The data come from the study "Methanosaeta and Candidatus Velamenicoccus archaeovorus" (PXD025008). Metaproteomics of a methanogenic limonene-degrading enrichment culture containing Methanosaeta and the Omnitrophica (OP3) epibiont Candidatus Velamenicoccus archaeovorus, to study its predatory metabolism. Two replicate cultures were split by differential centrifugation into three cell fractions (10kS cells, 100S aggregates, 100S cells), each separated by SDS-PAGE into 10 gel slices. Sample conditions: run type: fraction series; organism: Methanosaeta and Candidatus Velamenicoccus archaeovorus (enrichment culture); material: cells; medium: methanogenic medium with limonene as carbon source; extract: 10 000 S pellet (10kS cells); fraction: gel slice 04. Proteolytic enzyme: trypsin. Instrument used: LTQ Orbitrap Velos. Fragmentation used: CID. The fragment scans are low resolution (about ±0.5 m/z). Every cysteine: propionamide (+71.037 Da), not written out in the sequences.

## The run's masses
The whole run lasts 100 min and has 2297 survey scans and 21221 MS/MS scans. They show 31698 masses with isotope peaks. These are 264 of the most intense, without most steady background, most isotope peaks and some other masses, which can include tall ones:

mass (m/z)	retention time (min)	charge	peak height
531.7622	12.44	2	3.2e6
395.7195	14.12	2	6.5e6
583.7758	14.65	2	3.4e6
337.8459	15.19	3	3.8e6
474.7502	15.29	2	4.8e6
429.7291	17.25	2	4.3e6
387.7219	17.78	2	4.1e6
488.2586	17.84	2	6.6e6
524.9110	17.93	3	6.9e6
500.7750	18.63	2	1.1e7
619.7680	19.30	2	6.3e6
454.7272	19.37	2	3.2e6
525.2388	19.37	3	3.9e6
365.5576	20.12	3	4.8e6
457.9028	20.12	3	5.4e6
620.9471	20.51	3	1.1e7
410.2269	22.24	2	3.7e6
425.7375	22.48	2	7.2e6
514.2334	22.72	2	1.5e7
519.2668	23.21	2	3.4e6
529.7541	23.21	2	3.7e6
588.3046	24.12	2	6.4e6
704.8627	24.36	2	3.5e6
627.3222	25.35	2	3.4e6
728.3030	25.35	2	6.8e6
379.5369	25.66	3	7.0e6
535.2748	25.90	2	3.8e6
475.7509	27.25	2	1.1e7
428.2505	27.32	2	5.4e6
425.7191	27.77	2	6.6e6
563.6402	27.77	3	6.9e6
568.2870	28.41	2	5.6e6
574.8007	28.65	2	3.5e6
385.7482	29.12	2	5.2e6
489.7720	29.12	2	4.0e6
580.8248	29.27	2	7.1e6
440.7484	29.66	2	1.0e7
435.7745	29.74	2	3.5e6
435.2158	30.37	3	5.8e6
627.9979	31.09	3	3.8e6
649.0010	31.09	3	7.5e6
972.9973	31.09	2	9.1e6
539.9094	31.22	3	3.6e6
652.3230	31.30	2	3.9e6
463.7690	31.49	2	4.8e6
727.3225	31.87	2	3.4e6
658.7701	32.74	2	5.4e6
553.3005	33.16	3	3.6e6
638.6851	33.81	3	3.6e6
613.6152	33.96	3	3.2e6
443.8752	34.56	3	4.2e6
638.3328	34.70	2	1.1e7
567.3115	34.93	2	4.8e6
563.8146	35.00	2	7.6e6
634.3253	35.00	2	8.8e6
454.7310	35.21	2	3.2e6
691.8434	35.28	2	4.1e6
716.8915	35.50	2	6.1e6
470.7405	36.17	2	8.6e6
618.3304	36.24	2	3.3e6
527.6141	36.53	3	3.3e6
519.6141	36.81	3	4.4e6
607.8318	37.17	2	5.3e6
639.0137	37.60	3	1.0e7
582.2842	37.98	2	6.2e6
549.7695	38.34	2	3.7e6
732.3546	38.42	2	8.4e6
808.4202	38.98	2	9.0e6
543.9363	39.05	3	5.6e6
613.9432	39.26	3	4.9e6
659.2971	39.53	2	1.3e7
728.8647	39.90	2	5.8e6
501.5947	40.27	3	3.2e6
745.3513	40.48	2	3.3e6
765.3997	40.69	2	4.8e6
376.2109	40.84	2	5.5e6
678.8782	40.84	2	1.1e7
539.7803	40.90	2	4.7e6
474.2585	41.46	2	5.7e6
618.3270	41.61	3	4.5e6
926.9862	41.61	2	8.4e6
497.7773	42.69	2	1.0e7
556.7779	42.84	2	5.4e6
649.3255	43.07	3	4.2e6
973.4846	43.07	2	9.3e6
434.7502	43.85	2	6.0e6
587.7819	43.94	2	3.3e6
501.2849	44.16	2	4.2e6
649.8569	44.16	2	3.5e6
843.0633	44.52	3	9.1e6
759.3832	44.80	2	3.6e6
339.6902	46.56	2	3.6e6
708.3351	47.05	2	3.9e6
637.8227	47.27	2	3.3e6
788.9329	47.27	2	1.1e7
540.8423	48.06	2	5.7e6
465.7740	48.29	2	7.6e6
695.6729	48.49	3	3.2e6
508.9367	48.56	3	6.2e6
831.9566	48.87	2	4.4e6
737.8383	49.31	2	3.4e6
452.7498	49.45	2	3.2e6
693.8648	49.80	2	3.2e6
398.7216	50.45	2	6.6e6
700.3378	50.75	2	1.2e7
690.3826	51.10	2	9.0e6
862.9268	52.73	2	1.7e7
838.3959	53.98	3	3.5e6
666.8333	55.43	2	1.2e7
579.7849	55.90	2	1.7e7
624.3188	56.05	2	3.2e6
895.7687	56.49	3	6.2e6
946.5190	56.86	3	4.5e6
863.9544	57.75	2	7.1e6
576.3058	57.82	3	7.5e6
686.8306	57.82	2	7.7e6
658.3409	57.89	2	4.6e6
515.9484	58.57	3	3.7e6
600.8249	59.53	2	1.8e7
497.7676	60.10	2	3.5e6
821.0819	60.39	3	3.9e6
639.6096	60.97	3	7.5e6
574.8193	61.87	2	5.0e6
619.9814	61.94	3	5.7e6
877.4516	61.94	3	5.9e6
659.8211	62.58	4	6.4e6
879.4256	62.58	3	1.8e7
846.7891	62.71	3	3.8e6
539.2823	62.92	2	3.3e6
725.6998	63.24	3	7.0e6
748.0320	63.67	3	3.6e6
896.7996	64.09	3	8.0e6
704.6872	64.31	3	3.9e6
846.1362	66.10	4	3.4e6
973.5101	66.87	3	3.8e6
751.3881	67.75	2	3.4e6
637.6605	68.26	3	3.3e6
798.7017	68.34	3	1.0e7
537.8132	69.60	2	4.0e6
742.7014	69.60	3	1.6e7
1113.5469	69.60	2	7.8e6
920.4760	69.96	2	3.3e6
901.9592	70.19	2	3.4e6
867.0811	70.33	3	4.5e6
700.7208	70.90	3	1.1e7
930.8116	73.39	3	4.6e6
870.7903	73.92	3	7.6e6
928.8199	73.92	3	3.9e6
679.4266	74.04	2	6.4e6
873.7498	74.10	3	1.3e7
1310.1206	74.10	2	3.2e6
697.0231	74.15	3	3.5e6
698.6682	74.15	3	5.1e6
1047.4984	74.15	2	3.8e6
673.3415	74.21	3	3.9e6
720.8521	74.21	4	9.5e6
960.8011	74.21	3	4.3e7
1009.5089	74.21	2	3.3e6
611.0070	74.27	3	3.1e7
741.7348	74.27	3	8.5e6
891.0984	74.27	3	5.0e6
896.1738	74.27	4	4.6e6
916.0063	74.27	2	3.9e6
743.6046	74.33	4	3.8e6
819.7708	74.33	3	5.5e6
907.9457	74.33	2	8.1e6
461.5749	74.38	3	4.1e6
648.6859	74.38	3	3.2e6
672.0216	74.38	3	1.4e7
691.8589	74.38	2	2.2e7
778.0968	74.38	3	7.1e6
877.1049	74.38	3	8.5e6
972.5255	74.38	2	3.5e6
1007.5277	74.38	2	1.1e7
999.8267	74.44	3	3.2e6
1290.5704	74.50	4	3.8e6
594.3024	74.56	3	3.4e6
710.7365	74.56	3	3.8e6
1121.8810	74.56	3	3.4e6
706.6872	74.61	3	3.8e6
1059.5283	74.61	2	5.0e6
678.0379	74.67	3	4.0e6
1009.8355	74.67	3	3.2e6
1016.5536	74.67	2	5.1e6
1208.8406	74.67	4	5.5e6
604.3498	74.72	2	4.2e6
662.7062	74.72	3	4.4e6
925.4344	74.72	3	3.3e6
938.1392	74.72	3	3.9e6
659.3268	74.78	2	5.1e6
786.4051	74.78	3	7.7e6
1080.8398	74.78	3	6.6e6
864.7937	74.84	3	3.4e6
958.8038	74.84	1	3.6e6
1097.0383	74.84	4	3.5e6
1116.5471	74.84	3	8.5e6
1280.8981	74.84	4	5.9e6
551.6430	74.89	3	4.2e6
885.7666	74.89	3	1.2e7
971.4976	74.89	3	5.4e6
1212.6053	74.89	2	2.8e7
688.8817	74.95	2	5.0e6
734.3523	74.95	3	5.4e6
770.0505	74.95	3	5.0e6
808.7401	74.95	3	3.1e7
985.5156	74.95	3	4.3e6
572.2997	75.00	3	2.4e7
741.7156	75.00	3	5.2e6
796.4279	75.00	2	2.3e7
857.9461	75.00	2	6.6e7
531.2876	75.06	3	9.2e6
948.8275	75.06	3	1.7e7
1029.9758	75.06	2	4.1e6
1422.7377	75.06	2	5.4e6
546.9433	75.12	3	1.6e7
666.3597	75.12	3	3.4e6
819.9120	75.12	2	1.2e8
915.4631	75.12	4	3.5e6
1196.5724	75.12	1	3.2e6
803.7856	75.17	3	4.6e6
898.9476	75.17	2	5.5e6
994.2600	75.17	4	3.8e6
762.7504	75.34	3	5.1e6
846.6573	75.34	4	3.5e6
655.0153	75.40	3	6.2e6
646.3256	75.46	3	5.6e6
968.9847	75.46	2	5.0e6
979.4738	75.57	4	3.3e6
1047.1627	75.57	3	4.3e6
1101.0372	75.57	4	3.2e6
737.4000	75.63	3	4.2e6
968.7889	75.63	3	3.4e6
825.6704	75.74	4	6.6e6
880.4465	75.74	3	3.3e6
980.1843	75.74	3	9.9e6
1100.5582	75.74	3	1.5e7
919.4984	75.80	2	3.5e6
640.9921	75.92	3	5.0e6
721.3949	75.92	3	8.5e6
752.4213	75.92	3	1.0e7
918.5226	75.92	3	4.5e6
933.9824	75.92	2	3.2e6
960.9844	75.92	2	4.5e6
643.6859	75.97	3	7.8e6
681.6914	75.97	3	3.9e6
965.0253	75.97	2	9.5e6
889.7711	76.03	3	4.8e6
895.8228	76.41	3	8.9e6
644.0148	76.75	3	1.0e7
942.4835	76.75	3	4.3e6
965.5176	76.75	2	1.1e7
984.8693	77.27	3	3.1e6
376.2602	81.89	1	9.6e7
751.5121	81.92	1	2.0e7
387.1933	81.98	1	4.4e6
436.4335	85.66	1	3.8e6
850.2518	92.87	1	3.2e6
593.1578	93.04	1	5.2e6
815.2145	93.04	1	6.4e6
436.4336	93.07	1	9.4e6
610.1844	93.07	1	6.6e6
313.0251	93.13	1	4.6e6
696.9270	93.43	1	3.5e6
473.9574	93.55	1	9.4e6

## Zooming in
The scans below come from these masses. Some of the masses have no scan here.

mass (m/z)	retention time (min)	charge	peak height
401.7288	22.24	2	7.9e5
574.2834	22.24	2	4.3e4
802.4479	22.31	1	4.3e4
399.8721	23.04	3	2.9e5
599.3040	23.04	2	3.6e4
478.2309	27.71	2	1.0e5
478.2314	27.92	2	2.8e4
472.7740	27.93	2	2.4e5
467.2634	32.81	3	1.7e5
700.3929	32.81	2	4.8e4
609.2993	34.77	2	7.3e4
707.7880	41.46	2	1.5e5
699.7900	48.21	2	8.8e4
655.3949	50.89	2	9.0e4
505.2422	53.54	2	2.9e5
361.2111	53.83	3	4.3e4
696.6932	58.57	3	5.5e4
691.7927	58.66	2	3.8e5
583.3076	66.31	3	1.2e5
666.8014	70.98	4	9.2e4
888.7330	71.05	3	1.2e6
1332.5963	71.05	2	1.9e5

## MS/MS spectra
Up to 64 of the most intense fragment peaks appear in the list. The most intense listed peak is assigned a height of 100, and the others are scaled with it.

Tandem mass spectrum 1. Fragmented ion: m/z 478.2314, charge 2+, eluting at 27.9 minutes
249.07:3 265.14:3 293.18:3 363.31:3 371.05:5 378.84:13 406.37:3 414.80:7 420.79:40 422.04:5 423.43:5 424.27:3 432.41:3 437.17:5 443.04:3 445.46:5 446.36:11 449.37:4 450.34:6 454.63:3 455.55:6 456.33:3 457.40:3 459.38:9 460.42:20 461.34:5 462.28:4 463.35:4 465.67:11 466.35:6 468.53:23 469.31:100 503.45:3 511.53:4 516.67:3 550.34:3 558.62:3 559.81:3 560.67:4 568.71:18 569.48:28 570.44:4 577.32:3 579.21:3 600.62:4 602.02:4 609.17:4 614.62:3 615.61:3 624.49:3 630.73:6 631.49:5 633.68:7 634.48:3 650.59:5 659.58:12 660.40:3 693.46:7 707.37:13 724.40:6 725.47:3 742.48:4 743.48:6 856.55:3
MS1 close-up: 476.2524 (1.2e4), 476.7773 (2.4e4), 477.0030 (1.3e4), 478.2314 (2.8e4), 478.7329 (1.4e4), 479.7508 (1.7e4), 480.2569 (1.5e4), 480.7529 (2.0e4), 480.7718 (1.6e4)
Rank 1: M[Oxidation]TGFDLQK
Conf.: 0.35
Competing matches: none
Peak annotations: 503.45 is y4; 650.59 is y5; 707.37 is y6; 550.34 is b5-H2O; 469.31 is prec-H2O++

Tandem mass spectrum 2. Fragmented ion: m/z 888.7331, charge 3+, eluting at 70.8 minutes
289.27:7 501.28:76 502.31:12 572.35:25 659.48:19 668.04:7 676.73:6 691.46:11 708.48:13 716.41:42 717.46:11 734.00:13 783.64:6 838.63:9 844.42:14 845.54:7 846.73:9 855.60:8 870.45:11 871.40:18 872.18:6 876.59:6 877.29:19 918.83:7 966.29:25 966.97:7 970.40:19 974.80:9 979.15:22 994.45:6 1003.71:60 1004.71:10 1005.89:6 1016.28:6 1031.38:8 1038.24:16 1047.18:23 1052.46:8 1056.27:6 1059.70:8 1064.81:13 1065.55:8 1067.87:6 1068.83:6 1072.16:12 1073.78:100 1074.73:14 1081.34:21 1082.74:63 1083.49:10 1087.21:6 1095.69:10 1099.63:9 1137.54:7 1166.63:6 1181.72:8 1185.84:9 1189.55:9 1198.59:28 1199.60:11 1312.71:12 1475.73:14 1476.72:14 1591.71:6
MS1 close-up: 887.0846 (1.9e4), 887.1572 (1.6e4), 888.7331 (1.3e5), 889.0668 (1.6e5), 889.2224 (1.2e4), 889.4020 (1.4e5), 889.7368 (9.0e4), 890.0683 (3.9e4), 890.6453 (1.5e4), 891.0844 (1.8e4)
Rank 1: LYNLGFFDEVNYDTEQGSAPDNR
Conf.: 0.99
Competing matches: none
Peak annotations: 289.27 is y2; 501.28 is y4; 572.35 is y5; 659.48 is y6; 716.41 is y7; 844.42 is y8; 1189.55 is y11; 676.73 is y12++; 734.00 is y13++; 783.64 is y14++; 979.15 is y17++; 1052.46 is y18++; 1081.34 is y19++; 1137.54 is y20++; 708.48 is b6; 855.60 is b7; 1099.63 is b9; 1198.59 is b10; 1312.71 is b11; 1475.73 is b12; 846.73 is b14++; 974.80 is b16++; 1003.71 is b17++; 1047.18 is b18++; 1082.74 is b19++; 668.04 is y12-H2O++; 1072.16 is y19-H2O++; 691.46 is b6-NH3; 1181.72 is b10-NH3; 994.45 is b17-H2O++; 1038.24 is b18-H2O++; 1073.78 is b19-H2O++; 502.31 is y4 isotope; 717.46 is y7 isotope; 845.54 is y8 isotope; 1199.60 is b10 isotope; 1476.72 is b12 isotope

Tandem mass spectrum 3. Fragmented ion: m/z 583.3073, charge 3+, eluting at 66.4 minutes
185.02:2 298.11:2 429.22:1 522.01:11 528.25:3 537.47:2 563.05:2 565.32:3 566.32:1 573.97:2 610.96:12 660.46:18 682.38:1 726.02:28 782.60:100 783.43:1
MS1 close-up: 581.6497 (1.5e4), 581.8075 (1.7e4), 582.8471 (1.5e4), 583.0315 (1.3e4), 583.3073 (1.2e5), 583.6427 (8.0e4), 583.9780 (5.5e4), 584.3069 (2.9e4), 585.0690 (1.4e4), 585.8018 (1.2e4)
Rank 1: AILMVFEEAHSYLPK
Conf.: 0.90
Competing matches: none
Peak annotations: 537.47 is y9++; 610.96 is y10++; 660.46 is y11++; 726.02 is y12++; 782.60 is y13++; 522.01 is y13+++; 185.02 is b2; 298.11 is b3; 429.22 is b4; 528.25 is b5

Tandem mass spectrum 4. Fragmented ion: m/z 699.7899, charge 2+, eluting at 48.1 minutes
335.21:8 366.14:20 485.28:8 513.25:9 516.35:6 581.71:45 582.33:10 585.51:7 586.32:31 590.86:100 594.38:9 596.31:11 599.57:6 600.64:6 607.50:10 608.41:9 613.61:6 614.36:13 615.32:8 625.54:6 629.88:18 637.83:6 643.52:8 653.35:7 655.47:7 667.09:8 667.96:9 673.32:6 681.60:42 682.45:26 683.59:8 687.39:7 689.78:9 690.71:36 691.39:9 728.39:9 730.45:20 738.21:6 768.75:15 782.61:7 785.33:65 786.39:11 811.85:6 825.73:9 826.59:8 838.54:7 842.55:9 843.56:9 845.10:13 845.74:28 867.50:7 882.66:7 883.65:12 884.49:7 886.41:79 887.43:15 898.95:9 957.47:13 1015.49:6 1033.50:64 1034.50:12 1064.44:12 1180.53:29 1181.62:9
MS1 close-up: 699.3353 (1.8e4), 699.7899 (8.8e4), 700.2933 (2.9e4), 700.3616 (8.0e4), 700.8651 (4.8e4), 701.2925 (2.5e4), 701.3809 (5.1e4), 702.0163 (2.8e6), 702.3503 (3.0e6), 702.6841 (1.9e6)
Rank 1: SMFFTGM[Oxidation]DMSTK
Conf.: 0.75
Competing matches: SMFFTGMDM[Oxidation]STK (0.25)
Peak annotations under the best match: 335.21 is y3; 728.39 is y6; 785.33 is y7; 886.41 is y8; 1033.50 is y9; 1180.53 is y10; 590.86 is y10++; 366.14 is b3; 513.25 is b4; 614.36 is b5; 1064.44 is b9; 1015.49 is y9-H2O; 596.31 is b5-H2O; 653.35 is b6-H2O; 485.28 is a4; 586.32 is a5; 690.71 is prec-H2O++; 786.39 is y7 isotope; 887.43 is y8 isotope; 1034.50 is y9 isotope; 1181.62 is y10 isotope

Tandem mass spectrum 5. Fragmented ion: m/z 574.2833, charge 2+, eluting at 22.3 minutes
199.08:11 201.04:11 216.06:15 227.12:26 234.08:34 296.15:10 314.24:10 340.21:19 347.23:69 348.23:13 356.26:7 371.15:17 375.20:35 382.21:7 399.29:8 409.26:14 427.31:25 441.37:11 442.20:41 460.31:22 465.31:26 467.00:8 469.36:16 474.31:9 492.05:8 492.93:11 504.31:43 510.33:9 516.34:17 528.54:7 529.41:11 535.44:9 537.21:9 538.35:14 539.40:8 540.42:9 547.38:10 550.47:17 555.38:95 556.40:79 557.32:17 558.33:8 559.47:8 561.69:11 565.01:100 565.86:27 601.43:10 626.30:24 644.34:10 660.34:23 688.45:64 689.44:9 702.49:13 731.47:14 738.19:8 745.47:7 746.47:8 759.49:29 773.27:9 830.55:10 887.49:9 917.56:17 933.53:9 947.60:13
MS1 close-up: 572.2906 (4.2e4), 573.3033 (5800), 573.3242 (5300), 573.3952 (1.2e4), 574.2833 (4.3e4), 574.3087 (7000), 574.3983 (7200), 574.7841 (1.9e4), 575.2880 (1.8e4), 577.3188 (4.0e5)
Rank 1: ETSAALAEAER
Conf.: 0.95
Competing matches: none
Peak annotations: 375.20 is y3; 504.31 is y4; 688.45 is y6; 759.49 is y7; 830.55 is y8; 917.56 is y9; 460.31 is b5; 644.34 is b7; 371.15 is b4-H2O; 442.20 is b5-H2O; 555.38 is b6-H2O; 626.30 is b7-H2O; 745.47 is a8; 565.01 is prec-H2O++; 689.44 is y6 isotope

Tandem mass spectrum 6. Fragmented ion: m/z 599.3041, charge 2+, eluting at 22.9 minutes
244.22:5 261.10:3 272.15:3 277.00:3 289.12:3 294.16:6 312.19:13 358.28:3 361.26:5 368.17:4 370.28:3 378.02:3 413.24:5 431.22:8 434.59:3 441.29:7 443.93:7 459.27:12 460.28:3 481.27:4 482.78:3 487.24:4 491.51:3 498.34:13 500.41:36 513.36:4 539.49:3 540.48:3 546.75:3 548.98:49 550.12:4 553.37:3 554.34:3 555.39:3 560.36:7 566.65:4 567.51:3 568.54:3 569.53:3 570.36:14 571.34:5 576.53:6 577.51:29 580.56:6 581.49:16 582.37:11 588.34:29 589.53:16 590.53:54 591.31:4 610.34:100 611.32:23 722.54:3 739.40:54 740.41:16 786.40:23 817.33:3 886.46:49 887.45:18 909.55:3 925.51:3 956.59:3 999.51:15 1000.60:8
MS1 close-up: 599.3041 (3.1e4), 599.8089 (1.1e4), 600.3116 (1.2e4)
Rank 1: TPLFEPSHNR
Conf.: 0.99
Competing matches: none
Peak annotations: 289.12 is y2; 513.36 is y4; 610.34 is y5; 739.40 is y6; 886.46 is y7; 999.51 is y8; 500.41 is y8++; 548.98 is y9++; 312.19 is b3; 459.27 is b4; 588.34 is b5; 909.55 is b8; 272.15 is y2-NH3; 294.16 is b3-H2O; 441.29 is b4-H2O; 570.36 is b5-H2O; 431.22 is a4; 560.36 is a5; 590.53 is prec-H2O++; 460.28 is b4 isotope; 571.34 is b5-H2O isotope; 611.32 is y5 isotope; 740.41 is y6 isotope; 887.45 is y7 isotope; 1000.60 is y8 isotope

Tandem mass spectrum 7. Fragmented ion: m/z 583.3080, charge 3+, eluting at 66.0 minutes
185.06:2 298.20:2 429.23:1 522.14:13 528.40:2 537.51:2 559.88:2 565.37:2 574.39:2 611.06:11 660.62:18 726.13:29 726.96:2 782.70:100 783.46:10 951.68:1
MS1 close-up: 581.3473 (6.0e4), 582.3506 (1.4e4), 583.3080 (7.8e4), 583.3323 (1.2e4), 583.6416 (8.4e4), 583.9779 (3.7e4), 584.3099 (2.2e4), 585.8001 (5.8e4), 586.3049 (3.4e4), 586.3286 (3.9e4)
Same precursor as scan 3 and at about the same time. Shared peaks include that scan's b3, b4, b5, y10++, y11++, y12++, y13++ and y13+++.
Rank 1: AILMVFEEAHSYLPK
Conf.: 0.90
Competing matches: none
Peak annotations: 611.06 is y10++; 660.62 is y11++; 726.13 is y12++; 782.70 is y13++; 522.14 is y13+++; 185.06 is b2; 298.20 is b3; 429.23 is b4; 528.40 is b5

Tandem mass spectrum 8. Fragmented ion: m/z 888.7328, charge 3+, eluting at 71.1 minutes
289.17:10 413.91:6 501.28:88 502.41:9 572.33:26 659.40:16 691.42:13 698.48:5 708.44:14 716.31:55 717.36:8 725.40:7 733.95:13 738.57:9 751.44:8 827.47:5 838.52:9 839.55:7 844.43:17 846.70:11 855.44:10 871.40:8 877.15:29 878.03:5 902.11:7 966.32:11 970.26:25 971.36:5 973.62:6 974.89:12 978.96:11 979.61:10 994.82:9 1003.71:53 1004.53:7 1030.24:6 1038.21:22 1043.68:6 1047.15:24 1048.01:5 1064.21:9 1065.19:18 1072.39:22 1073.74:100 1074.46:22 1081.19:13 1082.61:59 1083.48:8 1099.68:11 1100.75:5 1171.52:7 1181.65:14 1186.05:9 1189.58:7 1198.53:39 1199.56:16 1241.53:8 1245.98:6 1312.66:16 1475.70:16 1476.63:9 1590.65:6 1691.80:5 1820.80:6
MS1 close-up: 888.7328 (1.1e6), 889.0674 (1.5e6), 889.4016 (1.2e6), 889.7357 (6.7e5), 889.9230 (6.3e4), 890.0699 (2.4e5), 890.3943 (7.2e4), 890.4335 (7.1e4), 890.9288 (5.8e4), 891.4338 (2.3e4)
The same precursor as scan 2 and at about the same time. Recurring here: scan 2's y5, y6, y7, y8, y11, y13++, y17++ and y19++.
Rank 1: LYNLGFFDEVNYDTEQGSAPDNR
Conf.: 0.99
Competing matches: none
Peak annotations: 289.17 is y2; 501.28 is y4; 572.33 is y5; 659.40 is y6; 716.31 is y7; 844.43 is y8; 973.62 is y9; 1074.46 is y10; 1189.58 is y11; 733.95 is y13++; 978.96 is y17++; 1081.19 is y19++; 708.44 is b6; 855.44 is b7; 1099.68 is b9; 1198.53 is b10; 1312.66 is b11; 1475.70 is b12; 738.57 is b12++; 1590.65 is b13; 1691.80 is b14; 846.70 is b14++; 1820.80 is b15; 974.89 is b16++; 1003.71 is b17++; 1047.15 is b18++; 1082.61 is b19++; 698.48 is y7-H2O; 1171.52 is y11-H2O; 1043.68 is y18-H2O++; 691.42 is b6-NH3; 838.52 is b7-NH3; 1181.65 is b10-NH3; 902.11 is b15-H2O++; 1038.21 is b18-H2O++; 1073.74 is b19-H2O++; 502.41 is y4 isotope; 717.36 is y7 isotope; 1100.75 is b9 isotope; 1199.56 is b10 isotope; 1476.63 is b12 isotope

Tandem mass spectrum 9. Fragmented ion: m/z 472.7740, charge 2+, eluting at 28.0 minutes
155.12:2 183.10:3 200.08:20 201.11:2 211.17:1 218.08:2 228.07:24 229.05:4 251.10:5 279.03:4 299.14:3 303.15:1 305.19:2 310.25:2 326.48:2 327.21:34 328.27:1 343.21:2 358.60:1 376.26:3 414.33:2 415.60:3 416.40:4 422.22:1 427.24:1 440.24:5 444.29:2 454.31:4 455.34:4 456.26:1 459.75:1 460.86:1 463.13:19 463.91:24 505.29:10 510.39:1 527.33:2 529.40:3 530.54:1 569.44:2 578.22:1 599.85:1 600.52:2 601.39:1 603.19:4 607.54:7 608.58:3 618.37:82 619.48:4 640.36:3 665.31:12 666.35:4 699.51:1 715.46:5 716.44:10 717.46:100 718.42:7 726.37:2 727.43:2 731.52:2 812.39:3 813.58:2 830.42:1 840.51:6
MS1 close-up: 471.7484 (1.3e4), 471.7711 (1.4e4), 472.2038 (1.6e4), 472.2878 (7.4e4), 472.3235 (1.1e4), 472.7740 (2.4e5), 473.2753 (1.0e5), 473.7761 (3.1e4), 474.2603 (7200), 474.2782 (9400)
Rank 1: NLVLEASAK
Conf.: 0.99
Competing matches: none
Peak annotations: 376.26 is y4; 505.29 is y5; 618.37 is y6; 717.46 is y7; 228.07 is b2; 327.21 is b3; 440.24 is b4; 640.36 is b6; 299.14 is a3; 200.08 is a2 or y2-H2O; 463.91 is prec-H2O++; 619.48 is y6 isotope; 718.42 is y7 isotope

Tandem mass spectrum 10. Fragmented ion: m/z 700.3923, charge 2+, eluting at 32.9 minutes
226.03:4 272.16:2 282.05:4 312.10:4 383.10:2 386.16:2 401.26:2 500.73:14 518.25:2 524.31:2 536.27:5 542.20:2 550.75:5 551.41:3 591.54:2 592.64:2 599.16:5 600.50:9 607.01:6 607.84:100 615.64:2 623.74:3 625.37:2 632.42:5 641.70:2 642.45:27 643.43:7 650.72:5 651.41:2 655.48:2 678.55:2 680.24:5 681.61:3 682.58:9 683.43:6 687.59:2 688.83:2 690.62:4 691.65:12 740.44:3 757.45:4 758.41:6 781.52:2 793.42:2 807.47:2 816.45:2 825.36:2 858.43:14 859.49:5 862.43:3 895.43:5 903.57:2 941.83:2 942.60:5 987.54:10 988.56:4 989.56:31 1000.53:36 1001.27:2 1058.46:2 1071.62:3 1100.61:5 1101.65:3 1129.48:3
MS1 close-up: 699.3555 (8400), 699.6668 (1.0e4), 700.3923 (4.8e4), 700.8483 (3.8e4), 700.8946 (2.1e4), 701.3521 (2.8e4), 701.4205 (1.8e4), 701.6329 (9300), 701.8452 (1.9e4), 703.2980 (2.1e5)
Rank 1: VTVLETDPELKR
Conf.: 0.99
Competing matches: none
Peak annotations: 642.45 is y5; 757.45 is y6; 858.43 is y7; 987.54 is y8; 1100.61 is y9; 600.50 is y10++; 643.43 is b6; 758.41 is b7; 524.31 is b5-H2O; 691.65 is prec-H2O++; 859.49 is y7 isotope; 988.56 is y8 isotope; 1101.65 is y9 isotope

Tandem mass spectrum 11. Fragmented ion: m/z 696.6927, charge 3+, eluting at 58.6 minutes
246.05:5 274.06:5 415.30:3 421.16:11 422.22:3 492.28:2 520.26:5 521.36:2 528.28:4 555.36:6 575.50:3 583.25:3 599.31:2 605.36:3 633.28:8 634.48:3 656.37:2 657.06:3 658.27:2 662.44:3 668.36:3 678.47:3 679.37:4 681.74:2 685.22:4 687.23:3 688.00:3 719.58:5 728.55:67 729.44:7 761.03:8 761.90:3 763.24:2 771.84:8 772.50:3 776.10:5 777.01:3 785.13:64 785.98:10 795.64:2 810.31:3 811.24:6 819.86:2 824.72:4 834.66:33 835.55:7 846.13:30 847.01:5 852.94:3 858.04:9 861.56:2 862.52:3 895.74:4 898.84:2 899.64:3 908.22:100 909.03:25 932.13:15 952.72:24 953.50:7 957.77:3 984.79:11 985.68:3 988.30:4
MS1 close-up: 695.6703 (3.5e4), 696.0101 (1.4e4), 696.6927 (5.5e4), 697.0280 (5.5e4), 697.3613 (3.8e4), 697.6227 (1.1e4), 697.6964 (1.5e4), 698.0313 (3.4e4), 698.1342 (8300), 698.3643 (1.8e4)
Rank 1: CVFVIGSNTFEQHPLIGR
Conf.: 0.90
Competing matches: none
Peak annotations: 555.36 is y5; 599.31 is y10++; 656.37 is y11++; 728.55 is y13++; 785.13 is y14++; 834.66 is y15++; 908.22 is y16++; 274.06 is b2; 421.16 is b3; 520.26 is b4; 633.28 is b5; 422.22 is b3 isotope; 521.36 is b4 isotope

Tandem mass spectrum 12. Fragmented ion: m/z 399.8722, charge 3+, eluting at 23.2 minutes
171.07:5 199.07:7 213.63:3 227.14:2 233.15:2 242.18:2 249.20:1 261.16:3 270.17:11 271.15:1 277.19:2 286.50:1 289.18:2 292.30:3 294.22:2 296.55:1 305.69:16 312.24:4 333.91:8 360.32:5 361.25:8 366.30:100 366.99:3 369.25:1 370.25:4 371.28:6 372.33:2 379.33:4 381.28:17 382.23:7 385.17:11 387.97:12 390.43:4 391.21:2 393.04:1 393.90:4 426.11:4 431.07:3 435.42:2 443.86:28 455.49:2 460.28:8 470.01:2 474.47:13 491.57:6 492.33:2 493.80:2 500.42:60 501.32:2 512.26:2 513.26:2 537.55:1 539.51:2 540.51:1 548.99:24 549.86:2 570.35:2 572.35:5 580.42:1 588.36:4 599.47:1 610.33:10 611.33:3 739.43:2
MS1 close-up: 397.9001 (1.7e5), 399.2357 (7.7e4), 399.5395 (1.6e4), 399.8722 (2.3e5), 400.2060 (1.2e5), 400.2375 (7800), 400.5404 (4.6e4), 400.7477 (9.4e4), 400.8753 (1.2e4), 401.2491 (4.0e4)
Same neutral mass as scan 6, at another charge and at about the same time. The peaks in common include that scan's b3, b5, y5, y8++ and y9++.
Rank 1: TPLFEPSHNR
Conf.: 0.99
Competing matches: none
Peak annotations: 426.11 is y3; 610.33 is y5; 305.69 is y5++; 370.25 is y6++; 443.86 is y7++; 500.42 is y8++; 548.99 is y9++; 366.30 is y9+++; 199.07 is b2; 312.24 is b3; 588.36 is b5; 361.25 is y6-H2O++; 570.35 is b5-H2O; 171.07 is a2; 611.33 is y5 isotope

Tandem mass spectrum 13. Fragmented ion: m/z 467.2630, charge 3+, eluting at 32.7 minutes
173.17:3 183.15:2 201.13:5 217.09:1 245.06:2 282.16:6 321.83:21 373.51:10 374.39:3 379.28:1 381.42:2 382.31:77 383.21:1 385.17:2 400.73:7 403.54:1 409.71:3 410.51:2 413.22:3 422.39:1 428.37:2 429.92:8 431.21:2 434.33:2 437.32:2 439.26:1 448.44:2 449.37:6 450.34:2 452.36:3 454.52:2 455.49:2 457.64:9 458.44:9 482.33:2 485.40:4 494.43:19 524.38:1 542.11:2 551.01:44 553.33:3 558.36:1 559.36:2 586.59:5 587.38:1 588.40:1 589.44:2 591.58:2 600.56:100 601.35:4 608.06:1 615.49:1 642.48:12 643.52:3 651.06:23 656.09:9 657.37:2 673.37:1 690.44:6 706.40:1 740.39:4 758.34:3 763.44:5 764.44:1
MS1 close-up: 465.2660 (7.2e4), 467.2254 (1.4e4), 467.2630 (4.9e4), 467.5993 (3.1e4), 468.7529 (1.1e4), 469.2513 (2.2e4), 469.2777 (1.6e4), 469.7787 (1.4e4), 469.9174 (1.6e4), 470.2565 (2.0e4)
Same neutral mass as scan 10, at another charge and at about the same time. The peaks in common include scan 10's b7, y5 and y10++.
Rank 1: VTVLETDPELKR
Conf.: 0.99
Competing matches: none
Peak annotations: 642.48 is y5; 321.83 is y5++; 429.92 is y7++; 494.43 is y8++; 551.01 is y9++; 600.56 is y10++; 651.06 is y11++; 201.13 is b2; 413.22 is b4; 758.34 is b7; 282.16 is b3-H2O; 173.17 is a2

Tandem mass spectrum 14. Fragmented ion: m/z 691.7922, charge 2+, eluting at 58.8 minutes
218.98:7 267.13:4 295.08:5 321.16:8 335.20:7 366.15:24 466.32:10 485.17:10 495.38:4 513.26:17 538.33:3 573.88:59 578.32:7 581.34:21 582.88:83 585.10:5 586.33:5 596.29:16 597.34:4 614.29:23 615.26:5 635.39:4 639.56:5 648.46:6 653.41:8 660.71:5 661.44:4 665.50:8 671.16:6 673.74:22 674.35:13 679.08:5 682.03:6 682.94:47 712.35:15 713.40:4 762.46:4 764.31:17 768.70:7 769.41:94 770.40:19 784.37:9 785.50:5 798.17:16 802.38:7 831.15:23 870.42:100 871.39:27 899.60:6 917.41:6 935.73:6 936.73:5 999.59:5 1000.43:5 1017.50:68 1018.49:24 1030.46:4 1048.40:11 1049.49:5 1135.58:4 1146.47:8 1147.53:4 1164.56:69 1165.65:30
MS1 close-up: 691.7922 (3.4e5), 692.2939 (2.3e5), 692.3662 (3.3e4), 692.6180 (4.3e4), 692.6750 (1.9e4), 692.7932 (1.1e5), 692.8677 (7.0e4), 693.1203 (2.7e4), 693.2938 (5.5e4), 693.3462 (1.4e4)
Rank 1: SMFFTGMDMSTK
Conf.: 0.99
Competing matches: none
Peak annotations: 335.20 is y3; 466.32 is y4; 581.34 is y5; 712.35 is y6; 769.41 is y7; 870.42 is y8; 1017.50 is y9; 1164.56 is y10; 582.88 is y10++; 648.46 is y11++; 218.98 is b2; 366.15 is b3; 513.26 is b4; 614.29 is b5; 802.38 is b7; 917.41 is b8; 1048.40 is b9; 1135.58 is b10; 1000.43 is y9-NH3; 1146.47 is y10-H2O; 573.88 is y10-H2O++; 495.38 is b4-H2O; 596.29 is b5-H2O; 653.41 is b6-H2O; 784.37 is b7-H2O; 1030.46 is b9-H2O; 586.33 is a5; 682.94 is prec-H2O++; 597.34 is b5-H2O isotope; 615.26 is b5 isotope; 713.40 is y6 isotope; 770.40 is y7 isotope; 785.50 is b7-H2O isotope; 871.39 is y8 isotope; 1018.49 is y9 isotope; 1049.49 is b9 isotope; 1165.65 is y10 isotope

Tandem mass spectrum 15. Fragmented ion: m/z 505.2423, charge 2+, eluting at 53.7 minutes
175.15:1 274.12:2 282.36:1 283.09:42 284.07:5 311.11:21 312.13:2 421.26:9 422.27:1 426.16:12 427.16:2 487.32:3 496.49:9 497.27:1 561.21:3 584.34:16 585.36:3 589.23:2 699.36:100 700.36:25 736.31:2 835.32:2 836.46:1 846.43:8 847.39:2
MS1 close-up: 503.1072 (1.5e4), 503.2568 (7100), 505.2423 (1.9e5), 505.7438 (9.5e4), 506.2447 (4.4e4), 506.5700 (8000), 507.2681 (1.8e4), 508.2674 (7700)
Rank 1: YFDYFVR
Conf.: 0.99
Competing matches: none
Peak annotations: 175.15 is y1; 421.26 is y3; 584.34 is y4; 699.36 is y5; 846.43 is y6; 311.11 is b2; 426.16 is b3; 589.23 is b4; 736.31 is b5; 835.32 is b6; 283.09 is a2; 561.21 is a4; 496.49 is prec-H2O++; 422.27 is y3 isotope; 427.16 is b3 isotope; 585.36 is y4 isotope; 700.36 is y5 isotope; 836.46 is b6 isotope; 847.39 is y6 isotope

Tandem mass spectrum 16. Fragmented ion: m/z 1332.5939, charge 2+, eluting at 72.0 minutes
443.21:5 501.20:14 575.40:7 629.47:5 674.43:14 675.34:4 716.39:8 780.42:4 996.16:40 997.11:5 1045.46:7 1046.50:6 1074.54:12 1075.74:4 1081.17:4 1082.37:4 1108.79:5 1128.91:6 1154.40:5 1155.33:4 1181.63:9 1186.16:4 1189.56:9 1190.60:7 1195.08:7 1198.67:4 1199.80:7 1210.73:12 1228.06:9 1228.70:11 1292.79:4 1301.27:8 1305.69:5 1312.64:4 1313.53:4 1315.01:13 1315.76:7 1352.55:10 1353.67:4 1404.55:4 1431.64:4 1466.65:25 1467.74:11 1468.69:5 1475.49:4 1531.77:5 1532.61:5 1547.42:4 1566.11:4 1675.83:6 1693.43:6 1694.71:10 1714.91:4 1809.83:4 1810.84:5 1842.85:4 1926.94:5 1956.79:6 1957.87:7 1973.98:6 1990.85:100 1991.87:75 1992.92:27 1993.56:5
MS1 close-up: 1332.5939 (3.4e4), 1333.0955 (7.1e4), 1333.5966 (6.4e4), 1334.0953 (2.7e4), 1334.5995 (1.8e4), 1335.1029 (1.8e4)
Same neutral mass as scan 8, in a different charge state. Recurring here: that scan's b10, b11, y4, y7, y10, y11 and y19++.
Rank 1: LYNLGFFDEVNYDTEQGSAPDNR
Conf.: 0.99
Competing matches: none
Peak annotations: 501.20 is y4; 716.39 is y7; 1074.54 is y10; 1189.56 is y11; 1352.55 is y12; 1466.65 is y13; 1694.71 is y15; 1809.83 is y16; 1956.79 is y17; 1081.17 is y19++; 1198.67 is b10; 1312.64 is b11; 1082.37 is b9-NH3; 1181.63 is b10-NH3; 1075.74 is y10 isotope; 1190.60 is y11 isotope; 1313.53 is b11 isotope; 1353.67 is y12 isotope; 1467.74 is y13 isotope; 1810.84 is y16 isotope; 1957.87 is y17 isotope

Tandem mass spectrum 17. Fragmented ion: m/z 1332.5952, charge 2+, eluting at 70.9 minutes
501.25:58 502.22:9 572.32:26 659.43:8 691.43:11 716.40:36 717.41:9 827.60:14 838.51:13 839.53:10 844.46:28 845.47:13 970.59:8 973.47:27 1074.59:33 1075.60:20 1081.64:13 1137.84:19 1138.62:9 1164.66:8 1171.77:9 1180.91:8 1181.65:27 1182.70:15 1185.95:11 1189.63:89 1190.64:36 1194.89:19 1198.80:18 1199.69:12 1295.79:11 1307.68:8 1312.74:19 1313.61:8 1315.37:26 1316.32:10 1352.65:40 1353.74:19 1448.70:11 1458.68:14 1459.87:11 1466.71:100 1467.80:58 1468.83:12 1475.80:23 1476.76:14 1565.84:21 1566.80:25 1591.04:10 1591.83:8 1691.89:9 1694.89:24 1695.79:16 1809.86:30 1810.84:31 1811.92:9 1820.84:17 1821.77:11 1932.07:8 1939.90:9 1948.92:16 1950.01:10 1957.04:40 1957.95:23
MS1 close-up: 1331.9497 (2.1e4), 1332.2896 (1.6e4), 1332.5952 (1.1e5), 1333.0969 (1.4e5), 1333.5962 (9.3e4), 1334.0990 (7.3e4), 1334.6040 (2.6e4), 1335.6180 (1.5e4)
The same neutral mass as scan 8, in a different charge state and at about the same time. Recurring here: scan 8's y4, y5, y6, y7, y8, y9, y10 and y11.
Rank 1: LYNLGFFDEVNYDTEQGSAPDNR
Conf.: 0.99
Competing matches: none
Peak annotations: 501.25 is y4; 572.32 is y5; 659.43 is y6; 716.40 is y7; 844.46 is y8; 973.47 is y9; 1074.59 is y10; 1189.63 is y11; 1352.65 is y12; 1466.71 is y13; 1565.84 is y14; 1694.89 is y15; 1809.86 is y16; 1957.04 is y17; 1137.84 is y20++; 1194.89 is y21++; 970.59 is b8; 1198.80 is b10; 1312.74 is b11; 1475.80 is b12; 1691.89 is b14; 1820.84 is b15; 1948.92 is b16; 1448.70 is y13-H2O; 1939.90 is y17-NH3; 691.43 is b6-NH3; 838.51 is b7-NH3; 1081.64 is b9-H2O; 1181.65 is b10-NH3; 1295.79 is b11-NH3; 1458.68 is b12-NH3; 502.22 is y4 isotope; 717.41 is y7 isotope; 845.47 is y8 isotope; 1075.60 is y10 isotope; 1182.70 is b10-NH3 isotope; 1190.64 is y11 isotope; 1199.69 is b10 isotope; 1313.61 is b11 isotope; 1353.74 is y12 isotope; 1459.87 is b12-NH3 isotope; 1467.80 is y13 isotope; 1476.76 is b12 isotope; 1566.80 is y14 isotope; 1695.79 is y15 isotope; 1810.84 is y16 isotope; 1821.77 is b15 isotope; 1950.01 is b16 isotope; 1957.95 is y17 isotope

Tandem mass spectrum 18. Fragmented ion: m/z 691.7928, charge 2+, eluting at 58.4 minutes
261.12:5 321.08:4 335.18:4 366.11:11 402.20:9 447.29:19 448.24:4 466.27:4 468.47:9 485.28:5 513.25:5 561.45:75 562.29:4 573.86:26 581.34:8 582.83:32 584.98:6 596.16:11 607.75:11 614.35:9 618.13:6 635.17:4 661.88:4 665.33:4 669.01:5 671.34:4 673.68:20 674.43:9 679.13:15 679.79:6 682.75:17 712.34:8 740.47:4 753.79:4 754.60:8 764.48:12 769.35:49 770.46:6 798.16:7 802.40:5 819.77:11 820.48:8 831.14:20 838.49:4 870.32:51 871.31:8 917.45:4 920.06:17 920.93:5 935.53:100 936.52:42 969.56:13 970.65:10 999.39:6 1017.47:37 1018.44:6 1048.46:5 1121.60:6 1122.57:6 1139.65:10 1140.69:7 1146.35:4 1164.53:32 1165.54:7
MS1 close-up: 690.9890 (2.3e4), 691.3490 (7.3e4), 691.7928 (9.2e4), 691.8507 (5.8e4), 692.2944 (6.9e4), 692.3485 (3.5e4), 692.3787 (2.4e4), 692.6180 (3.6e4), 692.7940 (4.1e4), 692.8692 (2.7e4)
Same precursor as scan 14 and at about the same time. Recurring here: that scan's y4, y5, y6, y7, y8, y9, y10 and y10++.
Rank 1: SMFFTGMDMSTK
Conf.: 0.99
Competing matches: none
Peak annotations: 335.18 is y3; 466.27 is y4; 581.34 is y5; 712.34 is y6; 769.35 is y7; 870.32 is y8; 1017.47 is y9; 1164.53 is y10; 582.83 is y10++; 366.11 is b3; 513.25 is b4; 614.35 is b5; 671.34 is b6; 802.40 is b7; 917.45 is b8; 1048.46 is b9; 999.39 is y9-H2O; 573.86 is y10-H2O++; 596.16 is b5-H2O; 485.28 is a4; 682.75 is prec-H2O++; 770.46 is y7 isotope; 871.31 is y8 isotope; 1018.44 is y9 isotope; 1165.54 is y10 isotope

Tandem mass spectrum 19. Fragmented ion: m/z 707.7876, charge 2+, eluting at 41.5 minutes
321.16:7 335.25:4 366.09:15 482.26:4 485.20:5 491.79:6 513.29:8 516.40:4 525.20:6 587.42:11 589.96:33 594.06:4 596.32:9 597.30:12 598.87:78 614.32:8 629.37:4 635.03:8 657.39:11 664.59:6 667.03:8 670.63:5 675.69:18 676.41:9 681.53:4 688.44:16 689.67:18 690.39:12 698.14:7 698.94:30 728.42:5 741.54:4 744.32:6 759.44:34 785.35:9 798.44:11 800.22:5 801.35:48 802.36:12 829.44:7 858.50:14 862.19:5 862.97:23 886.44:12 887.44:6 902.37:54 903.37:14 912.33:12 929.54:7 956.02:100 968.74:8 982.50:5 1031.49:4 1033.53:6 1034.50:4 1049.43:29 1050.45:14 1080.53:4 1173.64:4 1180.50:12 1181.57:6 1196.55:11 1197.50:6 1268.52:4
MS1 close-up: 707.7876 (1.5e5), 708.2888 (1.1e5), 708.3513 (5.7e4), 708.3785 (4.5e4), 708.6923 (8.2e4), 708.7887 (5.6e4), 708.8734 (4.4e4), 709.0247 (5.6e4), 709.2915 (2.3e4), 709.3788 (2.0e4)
Compared with scan 18, this peptide measures about 31.99 Da heavier. Shared peaks include scan 18's b3, b4, b5 and y3. Shifted by that mass: scan 18's b9 to 1080.53, y6 to 744.32, y7 to 801.35, y8 to 902.37, y9 to 1049.43.
Rank 1: SMFFTGM[Oxidation]DM[Oxidation]STK
Conf.: 0.99
Competing matches: none
Peak annotations: 335.25 is y3; 482.26 is y4; 597.30 is y5; 744.32 is y6; 801.35 is y7; 902.37 is y8; 1049.43 is y9; 525.20 is y9++; 1196.55 is y10; 598.87 is y10++; 366.09 is b3; 513.29 is b4; 614.32 is b5; 1080.53 is b9; 1268.52 is b11; 1031.49 is y9-H2O; 589.96 is y10-H2O++; 596.32 is b5-H2O; 800.22 is b7-H2O; 485.20 is a4; 698.94 is prec-H2O++; 802.36 is y7 isotope; 903.37 is y8 isotope; 1050.45 is y9 isotope; 1197.50 is y10 isotope

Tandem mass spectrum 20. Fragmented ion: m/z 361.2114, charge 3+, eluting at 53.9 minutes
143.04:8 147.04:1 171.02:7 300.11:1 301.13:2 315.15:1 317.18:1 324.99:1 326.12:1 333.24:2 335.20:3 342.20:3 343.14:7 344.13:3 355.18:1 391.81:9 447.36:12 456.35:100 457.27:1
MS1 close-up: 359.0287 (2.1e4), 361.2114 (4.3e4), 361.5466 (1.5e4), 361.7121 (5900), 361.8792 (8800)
Rank 1: GLEILHMIR
Conf.: 0.90
Competing matches: none
Peak annotations: 335.20 is y5++; 391.81 is y6++; 456.35 is y7++; 171.02 is b2; 447.36 is y7-H2O++; 143.04 is a2

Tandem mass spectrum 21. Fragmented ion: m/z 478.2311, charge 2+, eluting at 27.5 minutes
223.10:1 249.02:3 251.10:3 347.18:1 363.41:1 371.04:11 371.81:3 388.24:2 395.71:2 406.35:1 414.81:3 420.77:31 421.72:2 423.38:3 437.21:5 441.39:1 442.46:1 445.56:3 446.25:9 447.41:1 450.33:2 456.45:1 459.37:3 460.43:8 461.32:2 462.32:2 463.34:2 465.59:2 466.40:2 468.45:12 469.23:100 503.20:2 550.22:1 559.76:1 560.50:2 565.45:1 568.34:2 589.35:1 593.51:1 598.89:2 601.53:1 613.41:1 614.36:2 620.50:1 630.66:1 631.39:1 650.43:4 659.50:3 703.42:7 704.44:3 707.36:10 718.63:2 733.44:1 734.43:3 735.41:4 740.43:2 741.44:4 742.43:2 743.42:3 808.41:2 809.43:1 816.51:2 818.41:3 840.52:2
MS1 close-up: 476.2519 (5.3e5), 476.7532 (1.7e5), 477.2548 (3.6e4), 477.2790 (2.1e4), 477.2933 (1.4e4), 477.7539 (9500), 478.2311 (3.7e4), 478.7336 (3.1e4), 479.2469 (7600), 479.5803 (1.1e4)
Rank 1: M[Oxidation]TGFDLQK
Conf.: 0.90
Competing matches: none
Peak annotations: 388.24 is y3; 503.20 is y4; 650.43 is y5; 707.36 is y6; 249.02 is b2; 371.04 is y3-NH3; 469.23 is prec-H2O++

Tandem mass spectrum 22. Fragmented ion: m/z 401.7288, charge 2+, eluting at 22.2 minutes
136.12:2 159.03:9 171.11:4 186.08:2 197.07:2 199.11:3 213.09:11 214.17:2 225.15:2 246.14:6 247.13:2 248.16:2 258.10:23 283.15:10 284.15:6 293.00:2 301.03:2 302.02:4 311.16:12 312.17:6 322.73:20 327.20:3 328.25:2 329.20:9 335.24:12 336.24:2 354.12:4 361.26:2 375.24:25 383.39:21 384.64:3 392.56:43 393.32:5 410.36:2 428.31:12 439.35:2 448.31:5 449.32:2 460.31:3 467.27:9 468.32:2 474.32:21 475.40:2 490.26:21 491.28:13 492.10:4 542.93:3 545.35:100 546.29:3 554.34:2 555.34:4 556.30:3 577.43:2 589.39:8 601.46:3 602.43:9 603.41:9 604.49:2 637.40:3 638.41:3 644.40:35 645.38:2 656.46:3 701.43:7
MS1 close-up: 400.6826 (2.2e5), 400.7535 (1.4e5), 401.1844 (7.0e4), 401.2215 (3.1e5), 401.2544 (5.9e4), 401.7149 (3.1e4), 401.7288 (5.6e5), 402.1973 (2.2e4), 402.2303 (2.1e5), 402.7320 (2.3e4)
Rank 1: TGVAVPMK
Conf.: 0.99
Competing matches: none
Peak annotations: 375.24 is y3; 474.32 is y4; 545.35 is y5; 644.40 is y6; 322.73 is y6++; 701.43 is y7; 159.03 is b2; 258.10 is b3; 329.20 is b4; 428.31 is b5; 656.46 is b7; 311.16 is b4-H2O; 392.56 is prec-H2O++; 475.40 is y4 isotope; 546.29 is y5 isotope; 645.38 is y6 isotope

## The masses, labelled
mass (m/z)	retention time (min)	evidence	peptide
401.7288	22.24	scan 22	TGVAVPMK
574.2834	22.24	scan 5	ETSAALAEAER
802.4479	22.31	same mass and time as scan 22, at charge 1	TGVAVPMK
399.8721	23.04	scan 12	TPLFEPSHNR
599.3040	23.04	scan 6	TPLFEPSHNR
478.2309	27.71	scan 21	M[Oxidation]TGFDLQK
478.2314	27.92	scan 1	M[Oxidation]TGFDLQK (only a guess)
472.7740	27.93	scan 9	NLVLEASAK
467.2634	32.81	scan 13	VTVLETDPELKR
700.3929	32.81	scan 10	VTVLETDPELKR
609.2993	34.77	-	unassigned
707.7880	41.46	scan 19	SMFFTGM[Oxidation]DM[Oxidation]STK
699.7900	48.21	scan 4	SMFFTGM[Oxidation]DMSTK (site uncertain)
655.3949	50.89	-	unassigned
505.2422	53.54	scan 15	YFDYFVR
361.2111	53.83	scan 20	GLEILHMIR
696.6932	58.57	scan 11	CVFVIGSNTFEQHPLIGR
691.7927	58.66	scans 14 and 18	SMFFTGMDMSTK
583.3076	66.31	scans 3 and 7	AILMVFEEAHSYLPK
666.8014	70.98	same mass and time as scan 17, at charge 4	LYNLGFFDEVNYDTEQGSAPDNR
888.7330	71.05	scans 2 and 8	LYNLGFFDEVNYDTEQGSAPDNR
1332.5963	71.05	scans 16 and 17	LYNLGFFDEVNYDTEQGSAPDNR